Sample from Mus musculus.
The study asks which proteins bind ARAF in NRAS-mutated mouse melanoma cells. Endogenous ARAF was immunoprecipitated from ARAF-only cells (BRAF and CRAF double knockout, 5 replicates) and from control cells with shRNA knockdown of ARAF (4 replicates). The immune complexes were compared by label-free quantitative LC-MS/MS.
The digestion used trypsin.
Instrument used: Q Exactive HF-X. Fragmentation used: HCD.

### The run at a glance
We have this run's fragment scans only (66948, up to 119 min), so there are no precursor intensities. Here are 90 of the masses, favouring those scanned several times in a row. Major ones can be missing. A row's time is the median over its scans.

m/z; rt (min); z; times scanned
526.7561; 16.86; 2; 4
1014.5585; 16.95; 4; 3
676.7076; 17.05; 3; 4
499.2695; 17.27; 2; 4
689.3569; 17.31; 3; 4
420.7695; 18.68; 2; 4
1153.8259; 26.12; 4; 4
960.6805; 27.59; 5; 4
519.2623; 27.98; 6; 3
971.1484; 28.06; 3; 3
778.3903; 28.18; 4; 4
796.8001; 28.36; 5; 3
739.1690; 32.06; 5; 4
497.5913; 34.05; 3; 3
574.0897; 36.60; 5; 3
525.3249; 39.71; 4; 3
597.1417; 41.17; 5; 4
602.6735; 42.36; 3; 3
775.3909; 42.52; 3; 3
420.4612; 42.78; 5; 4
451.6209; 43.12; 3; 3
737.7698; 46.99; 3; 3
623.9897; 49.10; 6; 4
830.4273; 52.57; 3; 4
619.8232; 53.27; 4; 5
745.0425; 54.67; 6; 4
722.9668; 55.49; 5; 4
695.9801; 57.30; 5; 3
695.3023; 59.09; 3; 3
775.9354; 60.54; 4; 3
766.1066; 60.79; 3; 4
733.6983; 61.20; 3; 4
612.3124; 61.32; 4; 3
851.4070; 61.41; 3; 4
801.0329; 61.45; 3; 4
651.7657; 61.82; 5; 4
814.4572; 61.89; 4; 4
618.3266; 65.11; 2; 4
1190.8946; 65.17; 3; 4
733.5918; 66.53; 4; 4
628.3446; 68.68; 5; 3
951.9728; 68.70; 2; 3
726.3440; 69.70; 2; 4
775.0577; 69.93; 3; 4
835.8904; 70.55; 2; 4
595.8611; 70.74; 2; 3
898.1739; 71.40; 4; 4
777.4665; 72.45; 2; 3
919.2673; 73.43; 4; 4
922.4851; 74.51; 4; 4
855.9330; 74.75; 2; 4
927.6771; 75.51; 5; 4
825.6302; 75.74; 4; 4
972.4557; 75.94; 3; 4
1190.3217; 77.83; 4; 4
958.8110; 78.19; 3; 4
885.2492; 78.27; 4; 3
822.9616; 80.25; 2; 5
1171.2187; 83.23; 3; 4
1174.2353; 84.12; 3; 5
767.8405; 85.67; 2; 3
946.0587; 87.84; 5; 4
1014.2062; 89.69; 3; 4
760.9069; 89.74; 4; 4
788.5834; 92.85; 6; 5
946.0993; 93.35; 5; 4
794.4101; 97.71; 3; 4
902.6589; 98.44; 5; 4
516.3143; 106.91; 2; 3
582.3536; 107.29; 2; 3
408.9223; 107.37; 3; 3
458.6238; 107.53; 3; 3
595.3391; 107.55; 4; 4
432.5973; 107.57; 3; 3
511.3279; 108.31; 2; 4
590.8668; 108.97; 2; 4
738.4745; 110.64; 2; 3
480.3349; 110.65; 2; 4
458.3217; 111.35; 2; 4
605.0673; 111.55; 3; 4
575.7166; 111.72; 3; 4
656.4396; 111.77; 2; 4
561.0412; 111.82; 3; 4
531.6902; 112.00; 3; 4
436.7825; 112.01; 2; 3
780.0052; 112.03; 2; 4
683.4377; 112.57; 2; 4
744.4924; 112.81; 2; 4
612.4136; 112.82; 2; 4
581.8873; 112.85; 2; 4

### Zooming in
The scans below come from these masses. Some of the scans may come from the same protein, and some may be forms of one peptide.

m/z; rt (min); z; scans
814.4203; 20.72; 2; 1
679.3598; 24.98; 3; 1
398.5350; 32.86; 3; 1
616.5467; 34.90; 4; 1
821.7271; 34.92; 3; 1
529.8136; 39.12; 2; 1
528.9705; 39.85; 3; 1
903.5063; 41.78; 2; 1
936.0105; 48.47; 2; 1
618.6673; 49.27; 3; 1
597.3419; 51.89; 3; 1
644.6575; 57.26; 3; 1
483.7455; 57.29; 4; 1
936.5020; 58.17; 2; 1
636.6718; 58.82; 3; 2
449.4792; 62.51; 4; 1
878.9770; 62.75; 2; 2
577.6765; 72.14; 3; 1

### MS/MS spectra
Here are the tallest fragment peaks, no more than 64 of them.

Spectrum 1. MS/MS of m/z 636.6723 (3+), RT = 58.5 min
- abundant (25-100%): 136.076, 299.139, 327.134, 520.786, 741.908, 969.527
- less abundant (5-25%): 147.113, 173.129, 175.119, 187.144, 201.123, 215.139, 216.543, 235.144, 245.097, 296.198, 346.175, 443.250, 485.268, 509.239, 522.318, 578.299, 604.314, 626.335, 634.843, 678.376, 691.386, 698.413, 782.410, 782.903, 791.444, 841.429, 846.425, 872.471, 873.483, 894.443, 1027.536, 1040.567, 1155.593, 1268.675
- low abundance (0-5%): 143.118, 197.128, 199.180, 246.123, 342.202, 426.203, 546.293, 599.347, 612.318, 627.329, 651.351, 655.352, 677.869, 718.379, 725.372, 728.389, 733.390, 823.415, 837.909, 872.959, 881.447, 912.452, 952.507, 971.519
Interpretation: YYVTIIDAPGHRDFIK
Chance of being right: 0.99
From: Elongation factor 1-alpha 1 (Eef1a1, P10126)
Matched peaks: immonium Y (136.076); a2 (299.139); b2 (327.134); y8 (969.527); y13²⁺ (741.908); y9²⁺ (520.786); y14²⁺ (791.444); y11²⁺ (634.843); y9 (1040.567); y10 (1155.593); TI-CO internal (187.144); y1 (147.113); TI internal (215.139); y11 (1268.675); y8²⁺ (485.268); VT internal (201.123); y12²⁺ (691.386); y10²⁺ (578.299); VT-CO internal (173.129); b4-H2O (509.239); y7 (872.471); TIID internal (443.250); IID internal (342.202); y8-NH3 (952.507); TI-H2O internal (197.128); b15²⁺ (881.447); y13-NH3²⁺ (733.390); b3 (426.203)

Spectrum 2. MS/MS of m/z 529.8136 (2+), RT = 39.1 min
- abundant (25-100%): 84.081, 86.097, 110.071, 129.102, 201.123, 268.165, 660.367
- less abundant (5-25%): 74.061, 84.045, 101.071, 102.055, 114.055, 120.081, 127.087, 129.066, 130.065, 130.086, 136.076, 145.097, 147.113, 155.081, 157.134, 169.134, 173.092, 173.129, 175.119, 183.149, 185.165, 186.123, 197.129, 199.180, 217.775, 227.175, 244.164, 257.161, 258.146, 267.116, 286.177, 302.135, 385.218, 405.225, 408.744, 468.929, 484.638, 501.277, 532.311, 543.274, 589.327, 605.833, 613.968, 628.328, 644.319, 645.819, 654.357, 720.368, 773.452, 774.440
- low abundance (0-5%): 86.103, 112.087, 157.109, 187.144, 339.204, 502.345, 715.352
Interpretation: ATILAGTANVK
Chance of being right: 0.99
From: Golgin subfamily A member 5 (Golga5, Q9QYE6)
Matched peaks: immonium L/I (86.097); y1-H2O (129.102); immonium K-NH3 (84.081); b3-H2O (268.165); y7 (660.367); y1 (147.113); y1-NH3 (130.086); y6 (589.327); y8 (773.452); b2 (173.092); b2-H2O (155.081); b3 (286.177); a2 (145.097); y5-NH3²⁺ (258.146); immonium T (74.061); y5 (532.311)

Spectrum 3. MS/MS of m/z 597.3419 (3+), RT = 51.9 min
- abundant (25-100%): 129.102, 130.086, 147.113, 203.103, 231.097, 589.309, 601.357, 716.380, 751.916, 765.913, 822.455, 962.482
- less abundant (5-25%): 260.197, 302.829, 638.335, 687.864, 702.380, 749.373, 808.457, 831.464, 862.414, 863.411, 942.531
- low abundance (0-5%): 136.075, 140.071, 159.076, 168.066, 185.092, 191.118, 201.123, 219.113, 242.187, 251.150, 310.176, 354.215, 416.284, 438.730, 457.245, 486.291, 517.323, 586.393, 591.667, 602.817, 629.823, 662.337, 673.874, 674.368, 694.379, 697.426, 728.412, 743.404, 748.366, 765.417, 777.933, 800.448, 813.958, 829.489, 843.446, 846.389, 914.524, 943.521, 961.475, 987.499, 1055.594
Interpretation: FAVRDMRQTVAVGVIK
Chance of being right: 0.99
From: Elongation factor 1-alpha 1 (Eef1a1, P10126) (or a close relative)
Matched peaks: b14²⁺ (765.913); b13²⁺ (716.380); b5 (589.309); y1 (147.113); y11²⁺ (601.357); b15²⁺ (822.455); y1-NH3 (130.086); y1-H2O (129.102); y2 (260.197); b11²⁺ (638.335); b12²⁺ (687.864); y4 (416.284); b2 (219.113); precursor-NH3³⁺ (591.667); b7²⁺ (438.730); y2-H2O (242.187); a2 (191.118); y6 (586.393); b10²⁺ (602.817); y13-NH3²⁺ (728.412); b11-NH3²⁺ (629.823); TV internal (201.123)

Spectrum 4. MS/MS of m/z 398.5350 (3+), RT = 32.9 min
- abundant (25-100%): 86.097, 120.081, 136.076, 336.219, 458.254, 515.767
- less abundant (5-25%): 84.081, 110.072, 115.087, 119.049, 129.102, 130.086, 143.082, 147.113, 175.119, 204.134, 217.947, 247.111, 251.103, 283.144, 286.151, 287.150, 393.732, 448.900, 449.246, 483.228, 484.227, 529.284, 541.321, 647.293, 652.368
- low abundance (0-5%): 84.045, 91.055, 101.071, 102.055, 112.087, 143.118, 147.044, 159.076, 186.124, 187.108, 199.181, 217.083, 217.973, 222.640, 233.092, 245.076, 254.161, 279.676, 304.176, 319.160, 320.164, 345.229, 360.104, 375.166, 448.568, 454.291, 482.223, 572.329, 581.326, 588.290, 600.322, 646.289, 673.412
Interpretation: YDEDLGRVAR
Chance of being right: 0.99
From: Spermatogenesis-associated serine-rich protein 2 (Spats2, Q8K1N4)
Matched peaks: immonium Y (136.076); y9²⁺ (515.767); y6²⁺ (336.219); y8²⁺ (458.254); immonium L/I (86.097); y1 (175.119); y7²⁺ (393.732); y8-H2O²⁺ (449.246); y5-NH3 (541.321); a2 (251.103); y5²⁺ (279.676); DE internal (245.076); DE-CO internal (217.083); immonium E (102.055); DED internal (360.104); immonium E-H2O (84.045); immonium R-NH3 (112.087)

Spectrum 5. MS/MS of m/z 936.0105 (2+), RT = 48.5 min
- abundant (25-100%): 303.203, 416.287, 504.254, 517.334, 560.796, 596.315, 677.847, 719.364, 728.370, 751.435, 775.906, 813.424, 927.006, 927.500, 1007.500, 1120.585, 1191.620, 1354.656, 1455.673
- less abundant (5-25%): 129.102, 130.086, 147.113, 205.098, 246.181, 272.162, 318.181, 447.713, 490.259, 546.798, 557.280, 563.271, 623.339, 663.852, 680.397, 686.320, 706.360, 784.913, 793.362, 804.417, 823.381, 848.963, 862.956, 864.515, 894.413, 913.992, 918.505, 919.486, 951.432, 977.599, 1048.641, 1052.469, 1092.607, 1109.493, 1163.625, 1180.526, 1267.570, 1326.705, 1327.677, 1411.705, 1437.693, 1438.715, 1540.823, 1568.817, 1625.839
Interpretation: NGQTREHALLAYTLGVK
Chance of being right: 0.99
From: Elongation factor 1-alpha 1 (Eef1a1, P10126) (or a close relative)
Matched peaks: b15²⁺ (813.424); b11²⁺ (596.315); precursor-NH3²⁺ (927.500); b13-H2O²⁺ (719.364); y3 (303.203); b10²⁺ (560.796); b12²⁺ (677.847); b13²⁺ (728.370); b9²⁺ (504.254); b11 (1191.620); y5 (517.334); y4 (416.287); precursor-H2O²⁺ (927.006); b10 (1120.585); y7 (751.435); b9 (1007.500); b14-H2O²⁺ (775.906); y6 (680.397); b16²⁺ (862.956); b14 (1568.817); y1 (147.113); b8²⁺ (447.713); b8 (894.413); y2 (246.181); y8 (864.515); b7 (823.381); y1-H2O (129.102); b14²⁺ (784.913); a14 (1540.823); b15-H2O²⁺ (804.417); y1-NH3 (130.086); b6 (686.320); b15 (1625.839); y9 (977.599); b13-NH3 (1438.715); b5 (557.280); y10 (1048.641); a11 (1163.625); TLG internal (272.162)

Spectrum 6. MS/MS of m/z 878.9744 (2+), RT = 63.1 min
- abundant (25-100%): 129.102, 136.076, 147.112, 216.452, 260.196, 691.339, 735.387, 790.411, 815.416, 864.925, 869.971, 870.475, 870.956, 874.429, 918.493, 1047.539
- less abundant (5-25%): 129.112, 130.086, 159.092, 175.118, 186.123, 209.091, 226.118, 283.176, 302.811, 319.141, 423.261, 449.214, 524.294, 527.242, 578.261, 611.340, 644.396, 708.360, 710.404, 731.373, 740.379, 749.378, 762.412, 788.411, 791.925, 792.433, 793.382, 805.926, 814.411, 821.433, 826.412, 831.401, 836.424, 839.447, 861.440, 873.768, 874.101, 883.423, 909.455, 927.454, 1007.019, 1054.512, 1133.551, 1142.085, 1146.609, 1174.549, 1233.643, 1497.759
Interpretation: RYEEIVKEVSTYIK
Chance of being right: 0.99
From: Elongation factor 1-alpha 1 (Eef1a1, P10126)
Matched peaks: y1-H2O (129.102); b6 (790.411); precursor-NH3²⁺ (870.475); y1 (147.112); b5 (691.339); immonium Y (136.076); precursor-H2O²⁺ (869.971); y2 (260.196); b7 (918.493); b8 (1047.539); y3 (423.261); b9 (1146.609); y13-H2O²⁺ isotope (792.433); b12-H2O²⁺ (740.379); b12²⁺ (749.378); y13-H2O²⁺ (791.925); y1-NH3 (130.086); y6 (710.404); b13²⁺ (805.926); y5 (611.340); b10 (1233.643); y7-H2O (821.433); b12 (1497.759); a6 (762.412); b3 (449.214); b4 (578.261); y7 (839.447); a1 (129.112)

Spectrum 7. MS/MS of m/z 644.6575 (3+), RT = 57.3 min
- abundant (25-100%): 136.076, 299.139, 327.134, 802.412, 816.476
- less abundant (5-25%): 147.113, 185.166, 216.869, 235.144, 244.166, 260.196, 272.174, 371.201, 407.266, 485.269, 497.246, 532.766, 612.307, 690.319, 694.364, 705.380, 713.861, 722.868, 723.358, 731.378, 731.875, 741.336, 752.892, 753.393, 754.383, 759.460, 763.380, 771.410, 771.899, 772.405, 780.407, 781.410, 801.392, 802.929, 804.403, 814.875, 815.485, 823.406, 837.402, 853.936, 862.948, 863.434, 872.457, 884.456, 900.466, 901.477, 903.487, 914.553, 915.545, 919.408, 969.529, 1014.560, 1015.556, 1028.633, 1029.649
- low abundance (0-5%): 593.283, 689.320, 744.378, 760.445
Interpretation: YYVTIIDAPGHRDFIK + an aluminium ion in place of three protons (+23.958 Da) (site open)
Chance of being right: 0.40
From: Elongation factor 1-alpha 1 (Eef1a1, P10126), if the peptide is right
Matched peaks: immonium Y (136.076); a2 (299.139); b2 (327.134); y1 (147.113); y8 (969.529); y12-H2O²⁺ (694.364); y3 (407.266); y8²⁺ (485.269); y2 (260.196)

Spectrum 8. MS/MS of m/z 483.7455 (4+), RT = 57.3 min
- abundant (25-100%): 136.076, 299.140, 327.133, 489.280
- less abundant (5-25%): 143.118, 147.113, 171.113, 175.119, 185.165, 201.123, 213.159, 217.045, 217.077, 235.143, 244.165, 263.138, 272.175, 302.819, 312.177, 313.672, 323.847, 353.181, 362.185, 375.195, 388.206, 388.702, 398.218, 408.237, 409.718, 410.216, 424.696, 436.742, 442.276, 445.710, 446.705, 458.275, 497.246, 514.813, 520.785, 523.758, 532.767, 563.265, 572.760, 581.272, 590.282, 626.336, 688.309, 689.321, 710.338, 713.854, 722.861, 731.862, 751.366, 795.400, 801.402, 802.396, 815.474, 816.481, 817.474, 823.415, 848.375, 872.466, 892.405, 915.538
Interpretation: YYVTIIDAPGHRDFIK + an aluminium ion in place of three protons (+23.958 Da) (site open)
Chance of being right: 0.40
From: Elongation factor 1-alpha 1 (Eef1a1, P10126), if the peptide is right
Matched peaks: immonium Y (136.076); a2 (299.140); b2 (327.133); y1 (147.113); y7²⁺ (436.742); b7 (892.405); y8³⁺ (323.847); PGHRD internal (563.265); PGHRDF internal (710.338); y10²⁺ (590.282); y6²⁺ (408.237); y10-H2O²⁺ (581.272); y7 (872.466); y9²⁺ (520.785)

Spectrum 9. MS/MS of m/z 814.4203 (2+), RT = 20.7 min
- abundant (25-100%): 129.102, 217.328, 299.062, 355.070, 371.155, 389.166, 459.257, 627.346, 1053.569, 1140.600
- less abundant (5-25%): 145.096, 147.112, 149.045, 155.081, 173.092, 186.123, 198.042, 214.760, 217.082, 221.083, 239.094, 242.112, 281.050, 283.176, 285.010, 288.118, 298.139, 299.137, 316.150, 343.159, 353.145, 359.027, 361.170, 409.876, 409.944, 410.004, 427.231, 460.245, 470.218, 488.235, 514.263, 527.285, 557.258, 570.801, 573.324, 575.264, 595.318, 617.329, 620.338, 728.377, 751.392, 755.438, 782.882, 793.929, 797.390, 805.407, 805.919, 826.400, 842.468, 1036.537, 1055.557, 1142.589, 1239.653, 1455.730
Interpretation: ATSEVSPNSKPAPNTK
Chance of being right: 0.99
From: Parathyroid hormone-related protein (Pthlh, P22858)
Matched peaks: y10 (1053.569); y11 (1140.600); y6 (627.346); y4 (459.257); y1-H2O (129.102); b4 (389.166); b4-H2O (371.155); y10²⁺ (527.285); SE internal (217.082); y12 (1239.653); y11²⁺ (570.801); precursor-NH3²⁺ (805.919); PNSK internal (427.231); SEV internal (316.150); b3-H2O (242.112); b5 (488.235); y10-NH3 (1036.537); precursor-H2O²⁺ (805.407); b2 (173.092); b2-H2O (155.081); b6-H2O (557.258); PNSKPA internal (595.318); y7 (755.438); y14²⁺ (728.377); SPN internal (299.137); b6 (575.264); y12²⁺ (620.338); y14 (1455.730); a4 (361.170); y8 (842.468); SEV-H2O internal (298.139); a2 (145.096); b5-H2O (470.218); y1 (147.112)

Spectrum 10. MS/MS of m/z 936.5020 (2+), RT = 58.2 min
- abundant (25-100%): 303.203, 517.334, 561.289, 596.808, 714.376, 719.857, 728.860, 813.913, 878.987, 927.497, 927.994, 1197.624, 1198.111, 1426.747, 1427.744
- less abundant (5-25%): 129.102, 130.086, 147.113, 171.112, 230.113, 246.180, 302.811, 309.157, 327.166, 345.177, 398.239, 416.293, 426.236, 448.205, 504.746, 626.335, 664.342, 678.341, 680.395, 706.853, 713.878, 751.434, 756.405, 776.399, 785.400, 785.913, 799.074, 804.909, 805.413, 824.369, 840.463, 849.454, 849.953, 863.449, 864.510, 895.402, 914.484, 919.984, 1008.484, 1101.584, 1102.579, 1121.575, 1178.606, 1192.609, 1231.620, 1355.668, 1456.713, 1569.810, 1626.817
Compared with scan 5, the neutral mass is about 0.98 Da heavier. Recurring here: that scan's y1, y2, y3, y4, y5, y6, y7 and y8. Moved by the same mass, divided by the ion's charge: scan 5's b7 to 824.369, b8 to 895.402, b8²⁺ to 448.205, b9 to 1008.484, b9²⁺ to 504.746.
Interpretation: N(+0.98)GQTREHALLAYTLGVK
Chance of being right: 0.99
From: Elongation factor 1-alpha 1 (Eef1a1, P10126) (or a close relative)
Matched peaks: y16²⁺ (878.987); precursor-NH3²⁺ (927.994); b15²⁺ (813.913); b11²⁺ (596.808); b13-H2O²⁺ (719.857); precursor-H2O²⁺ (927.497); b10²⁺ (561.289); y3 (303.203); b13²⁺ (728.860); y5 (517.334); b12²⁺ (678.341); b9²⁺ (504.746); b10 (1121.575); b11 (1192.609); y4 (416.293); b9 (1008.484); y7 (751.434); y6 (680.395); b16²⁺ (863.449); b14-H2O²⁺ (776.399); y1-H2O (129.102); b14 (1569.810); b12 (1355.668); y1 (147.113); LG internal (171.112); y2 (246.180); b8 (895.402); b14²⁺ (785.400); b13 (1456.713); b15-NH3²⁺ (805.413); b7 (824.369); b8²⁺ (448.205); b15-H2O²⁺ (804.909); y8 (864.510); QT internal (230.113); b15 (1626.817); y1-NH3 (130.086)

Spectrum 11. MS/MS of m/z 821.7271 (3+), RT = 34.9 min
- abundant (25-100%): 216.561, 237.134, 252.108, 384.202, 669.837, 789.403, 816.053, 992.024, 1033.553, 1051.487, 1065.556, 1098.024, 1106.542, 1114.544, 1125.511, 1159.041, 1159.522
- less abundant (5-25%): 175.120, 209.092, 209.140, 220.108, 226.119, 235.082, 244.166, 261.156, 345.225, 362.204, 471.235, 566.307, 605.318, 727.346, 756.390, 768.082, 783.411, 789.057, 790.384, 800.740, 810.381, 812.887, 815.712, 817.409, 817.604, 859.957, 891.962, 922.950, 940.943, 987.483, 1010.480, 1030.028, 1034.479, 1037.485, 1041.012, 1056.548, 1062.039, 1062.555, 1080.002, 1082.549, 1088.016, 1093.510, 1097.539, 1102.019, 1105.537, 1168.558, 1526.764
Interpretation: NHPVRFGSDDEGRYLTQETNK
Chance of being right: 0.90
From: Parathyroid hormone-related protein (Pthlh, P22858)
Matched peaks: precursor-NH3³⁺ (816.053); b18²⁺ (1051.487); y19²⁺ (1106.542); b2 (252.108); y19-NH3²⁺ (1098.024); b10 (1125.511); b20²⁺ (1159.041); y11²⁺ (669.837); b2-NH3 (235.082); precursor-H2O³⁺ (815.712); b19²⁺ (1102.019); y3 (362.204); b9 (1010.480); y2 (261.156); b19-NH3²⁺ (1093.510); y12²⁺ (727.346); y10²⁺ (605.318); y19-H2O²⁺ (1097.539); b16²⁺ (922.950)

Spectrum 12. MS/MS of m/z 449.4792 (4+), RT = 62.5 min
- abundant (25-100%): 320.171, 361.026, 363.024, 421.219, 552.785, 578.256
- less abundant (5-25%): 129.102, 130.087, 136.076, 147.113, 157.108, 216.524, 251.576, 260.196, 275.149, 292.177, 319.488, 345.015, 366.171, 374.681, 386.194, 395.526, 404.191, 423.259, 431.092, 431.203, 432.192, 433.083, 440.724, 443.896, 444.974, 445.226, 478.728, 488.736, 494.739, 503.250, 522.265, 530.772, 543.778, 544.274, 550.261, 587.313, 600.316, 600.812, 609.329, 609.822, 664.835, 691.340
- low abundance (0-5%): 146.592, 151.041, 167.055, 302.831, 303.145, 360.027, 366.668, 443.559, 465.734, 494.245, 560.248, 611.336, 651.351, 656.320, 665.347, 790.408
Interpretation: not identified

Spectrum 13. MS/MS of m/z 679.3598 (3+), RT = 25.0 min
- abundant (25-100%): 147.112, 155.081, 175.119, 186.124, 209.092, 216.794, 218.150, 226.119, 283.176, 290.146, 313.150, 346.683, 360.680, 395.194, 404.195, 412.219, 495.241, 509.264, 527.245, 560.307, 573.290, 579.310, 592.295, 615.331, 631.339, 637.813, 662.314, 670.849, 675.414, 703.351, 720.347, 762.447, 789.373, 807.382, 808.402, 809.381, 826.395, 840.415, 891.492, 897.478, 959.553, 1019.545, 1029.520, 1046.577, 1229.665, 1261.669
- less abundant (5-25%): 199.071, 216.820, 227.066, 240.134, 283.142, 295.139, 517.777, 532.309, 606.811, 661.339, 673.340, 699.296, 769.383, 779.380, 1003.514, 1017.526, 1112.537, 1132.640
Interpretation: SRHNPQSPLQESSATLKR
Chance of being right: 0.99
From: Protein deacetylase HDAC6 (Hdac6, Q9Z2V5)
Matched peaks: y8 (891.492); y7 (762.447); b4 (495.241); y9 (1019.545); b7 (807.382); y1 (175.119); b7²⁺ (404.195); b7-H2O²⁺ (395.194); b6²⁺ (360.680); b10²⁺ (573.290); b9²⁺ (509.264); b7-H2O (789.373); y6 (675.414); b11²⁺ (637.813); b6 (720.347); PQS internal (313.150); b5 (592.295); y10 (1132.640); b9 (1017.526); PQS-H2O internal (295.139)

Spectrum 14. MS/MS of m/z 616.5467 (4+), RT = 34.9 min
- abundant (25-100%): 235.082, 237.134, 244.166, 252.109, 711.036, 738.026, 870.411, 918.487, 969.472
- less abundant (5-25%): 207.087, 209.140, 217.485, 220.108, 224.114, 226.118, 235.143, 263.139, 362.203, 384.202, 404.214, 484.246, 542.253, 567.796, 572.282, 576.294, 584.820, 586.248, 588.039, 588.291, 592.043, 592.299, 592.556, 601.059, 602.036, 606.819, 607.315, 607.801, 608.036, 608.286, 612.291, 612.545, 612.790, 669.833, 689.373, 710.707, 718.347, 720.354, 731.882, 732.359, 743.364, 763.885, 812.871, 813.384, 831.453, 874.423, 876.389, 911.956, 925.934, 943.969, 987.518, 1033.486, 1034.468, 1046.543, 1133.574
Same neutral mass as scan 11, in a different charge state and at about the same time. Shared peaks include scan 11's b2, y3 and y11²⁺.
Interpretation: NHPVRFGSDDEGRYLTQETNK
Chance of being right: 0.60
From: Parathyroid hormone-related protein (Pthlh, P22858), if the peptide is right
Matched peaks: y19³⁺ (738.026); b2 (252.109); b2-NH3 (235.082); precursor-NH3⁴⁺ isotope (612.545); precursor-NH3⁴⁺ (612.291); y20⁴⁺ isotope (588.291); a2 (224.114); y9-H2O²⁺ (567.796); y11²⁺ (669.833); y3 (362.203); y20⁴⁺ (588.039); y12-H2O²⁺ (718.347); y6 (720.354)

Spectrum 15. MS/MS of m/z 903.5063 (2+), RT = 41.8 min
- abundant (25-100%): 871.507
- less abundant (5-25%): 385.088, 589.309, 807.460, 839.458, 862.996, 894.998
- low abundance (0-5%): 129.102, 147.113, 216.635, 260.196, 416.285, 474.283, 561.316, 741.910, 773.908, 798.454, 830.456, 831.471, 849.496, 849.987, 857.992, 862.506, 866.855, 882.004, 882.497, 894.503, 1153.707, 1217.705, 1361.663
Compared with scan 3, the neutral mass is about 15.99 Da heavier. The peaks in common include scan 3's b5, y1, y2 and y4. Shifted by that mass, divided by the ion's charge: scan 3's b14²⁺ to 773.908, b15²⁺ to 830.456.
Interpretation: FAVRDM(+15.99)RQTVAVGVIK
Chance of being right: 0.90
From: Elongation factor 1-alpha 1 (Eef1a1, P10126) (or a close relative)
Matched peaks: precursor-CH4SO²⁺ (871.507); precursor-NH3²⁺ (894.998); b5 (589.309); precursor-H2O²⁺ (894.503); y11 (1217.705); b15²⁺ (830.456); y11-CH4SO (1153.707); b14²⁺ (773.908); a5 (561.316); y4 (416.285); y1-H2O (129.102); b4 (474.283); y1 (147.113); y2 (260.196)

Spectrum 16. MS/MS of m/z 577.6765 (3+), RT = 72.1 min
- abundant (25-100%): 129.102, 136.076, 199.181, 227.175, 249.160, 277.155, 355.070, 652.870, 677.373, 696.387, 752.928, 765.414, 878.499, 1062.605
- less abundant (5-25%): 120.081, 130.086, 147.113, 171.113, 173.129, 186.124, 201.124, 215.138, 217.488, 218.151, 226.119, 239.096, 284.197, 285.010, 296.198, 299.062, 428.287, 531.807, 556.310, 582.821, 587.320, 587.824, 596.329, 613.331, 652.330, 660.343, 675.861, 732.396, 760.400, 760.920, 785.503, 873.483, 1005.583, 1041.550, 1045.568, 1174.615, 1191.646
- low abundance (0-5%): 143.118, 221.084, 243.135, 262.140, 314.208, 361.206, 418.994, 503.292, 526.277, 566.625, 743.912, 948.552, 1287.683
Interpretation: LILSLEGGYNLRALAK
Chance of being right: 0.99
From: Protein deacetylase HDAC6 (Hdac6, Q9Z2V5)
Matched peaks: a2 (199.181); y14²⁺ (752.928); b2 (227.175); y1-H2O (129.102); y13²⁺ (696.387); y10 (1062.605); immonium Y (136.076); y12²⁺ (652.870); y11²⁺ (596.329); y2-NH3 (201.124); y1 (147.113); y11 (1191.646); y10²⁺ (531.807); y1-NH3 (130.086); y2 (218.151); y7 (785.503); y9 (1005.583); y11-H2O²⁺ isotope (587.824); LE-CO internal (215.138); y11-H2O²⁺ (587.320); y11-NH3 (1174.615); LE internal (243.135); y9²⁺ (503.292); y3-NH3 (314.208)

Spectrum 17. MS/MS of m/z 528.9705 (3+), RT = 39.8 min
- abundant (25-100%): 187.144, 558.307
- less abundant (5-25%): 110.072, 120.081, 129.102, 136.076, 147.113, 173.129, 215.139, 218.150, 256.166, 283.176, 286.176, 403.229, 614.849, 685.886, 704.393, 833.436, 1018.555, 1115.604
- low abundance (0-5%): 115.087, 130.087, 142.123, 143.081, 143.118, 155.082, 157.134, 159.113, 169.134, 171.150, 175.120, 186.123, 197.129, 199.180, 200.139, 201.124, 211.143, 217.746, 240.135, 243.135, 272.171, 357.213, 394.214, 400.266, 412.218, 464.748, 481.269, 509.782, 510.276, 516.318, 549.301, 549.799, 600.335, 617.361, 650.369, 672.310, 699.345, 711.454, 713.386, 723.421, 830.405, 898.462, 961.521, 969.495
Interpretation: TIAALPGKESTLGQAK
Chance of being right: 0.99
From: Protein deacetylase HDAC6 (Hdac6, Q9Z2V5)
Matched peaks: a2 (187.144); y11²⁺ (558.307); y11 (1115.604); b2 (215.139); y1-H2O (129.102); y14²⁺ (685.886); PGK internal (283.176); y12²⁺ (614.849); y8 (833.436); y7 (704.393); y1 (147.113); y4 (403.229); b3 (286.176); y10 (1018.555); y2 (218.150); IAA internal (256.166); y6-NH3 (600.335); y1-NH3 (130.087); AA internal (143.081); GK internal (186.123); y9²⁺ (481.269); y11-NH3²⁺ (549.799); PGKE internal (412.218); y10²⁺ (509.782); LP internal (211.143); y6 (617.361); y5 (516.318); y2-NH3 (201.124); y13²⁺ (650.369); b4 (357.213); y11-H2O²⁺ (549.301); AA-CO internal (115.087); PG internal (155.082); b2-H2O (197.129); y2-H2O (200.139)

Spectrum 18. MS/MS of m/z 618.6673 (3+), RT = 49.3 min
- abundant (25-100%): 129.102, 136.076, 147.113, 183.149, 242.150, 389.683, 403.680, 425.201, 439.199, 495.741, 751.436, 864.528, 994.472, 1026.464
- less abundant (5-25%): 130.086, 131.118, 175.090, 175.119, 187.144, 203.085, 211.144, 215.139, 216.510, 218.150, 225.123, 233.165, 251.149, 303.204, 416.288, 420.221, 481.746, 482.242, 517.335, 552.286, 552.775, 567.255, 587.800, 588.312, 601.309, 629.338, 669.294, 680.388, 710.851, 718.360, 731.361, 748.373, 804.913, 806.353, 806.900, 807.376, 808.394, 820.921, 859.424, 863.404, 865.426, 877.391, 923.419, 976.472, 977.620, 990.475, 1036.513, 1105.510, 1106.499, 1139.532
Interpretation: N(-17.03)GQTREHALLAYTLGVK
Chance of being right: 0.45
Other possibilities: NGQ(-17.03)TREHALLAYTLGVK (confidence 0.25)
From: Elongation factor 1-alpha 1 (Eef1a1, P10126) (or a close relative), if the peptide is right
Matched peaks under the best match: b8²⁺ (439.199); b7²⁺ (403.680); b9²⁺ (495.741); y7 (751.436); y1-H2O (129.102); y8 (864.528); immonium Y (136.076); y1 (147.113); b11²⁺ (587.800); b7 (806.353); y1-NH3 (130.086); b8 (877.391); b10²⁺ (552.286); b6 (669.294); y3 (303.204); b9 (990.475); y5 (517.335); TL-CO internal (187.144); b13-H2O²⁺ (710.851); TL internal (215.139); y4 (416.288); b15²⁺ (804.913)

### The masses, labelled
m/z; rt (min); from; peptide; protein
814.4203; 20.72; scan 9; ATSEVSPNSKPAPNTK; Pthlh
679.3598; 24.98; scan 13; SRHNPQSPLQESSATLKR; Hdac6
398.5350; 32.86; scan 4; YDEDLGRVAR; Spats2
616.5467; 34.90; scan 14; NHPVRFGSDDEGRYLTQETNK (uncertain); Pthlh, if the peptide is right
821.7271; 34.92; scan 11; NHPVRFGSDDEGRYLTQETNK; Pthlh
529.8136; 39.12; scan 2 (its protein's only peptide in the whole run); ATILAGTANVK; Golga5 (rests on one peptide)
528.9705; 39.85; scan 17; TIAALPGKESTLGQAK; Hdac6
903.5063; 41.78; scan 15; FAVRDM(+15.99)RQTVAVGVIK; Eef1a1 (or a close relative)
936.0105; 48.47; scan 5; NGQTREHALLAYTLGVK; Eef1a1 (or a close relative)
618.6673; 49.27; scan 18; N(-17.03)GQTREHALLAYTLGVK (only a guess); Eef1a1 (or a close relative), if the peptide is right
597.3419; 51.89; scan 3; FAVRDMRQTVAVGVIK; Eef1a1 (or a close relative)
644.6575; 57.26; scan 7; YYVTIIDAPGHRDFIK + an aluminium ion in place of three protons (+23.958 Da) (site open) (only a guess); Eef1a1, if the peptide is right
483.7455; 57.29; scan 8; YYVTIIDAPGHRDFIK + an aluminium ion in place of three protons (+23.958 Da) (site open) (only a guess); Eef1a1, if the peptide is right
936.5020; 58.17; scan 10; N(+0.98)GQTREHALLAYTLGVK; Eef1a1 (or a close relative)
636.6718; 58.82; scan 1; YYVTIIDAPGHRDFIK; Eef1a1
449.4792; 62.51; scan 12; unassigned; -
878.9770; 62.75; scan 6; RYEEIVKEVSTYIK; Eef1a1
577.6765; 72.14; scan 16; LILSLEGGYNLRALAK; Hdac6

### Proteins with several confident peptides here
- Scans 1, 3, 5, 6, 10 and 15: 4 peptides of Elongation factor 1-alpha 1 (Eef1a1, P10126). These scans cover residues 85-100, 130-146, 166-179 and 424-439 of its 462 residues. 2 of the peptides could also come from a close relative. Scans 7, 8 and 18 may belong here too.
- Scans 9 and 11: 2 peptides of Parathyroid hormone-related protein (Pthlh, P22858). These scans cover residues 74-110 of its 175 residues. Scan 14 may belong here too.
- Scans 13, 16 and 17: 3 peptides of Protein deacetylase HDAC6 (Hdac6, Q9Z2V5). These scans cover residues 15-32, 377-392 and 881-896 of its 1149 residues.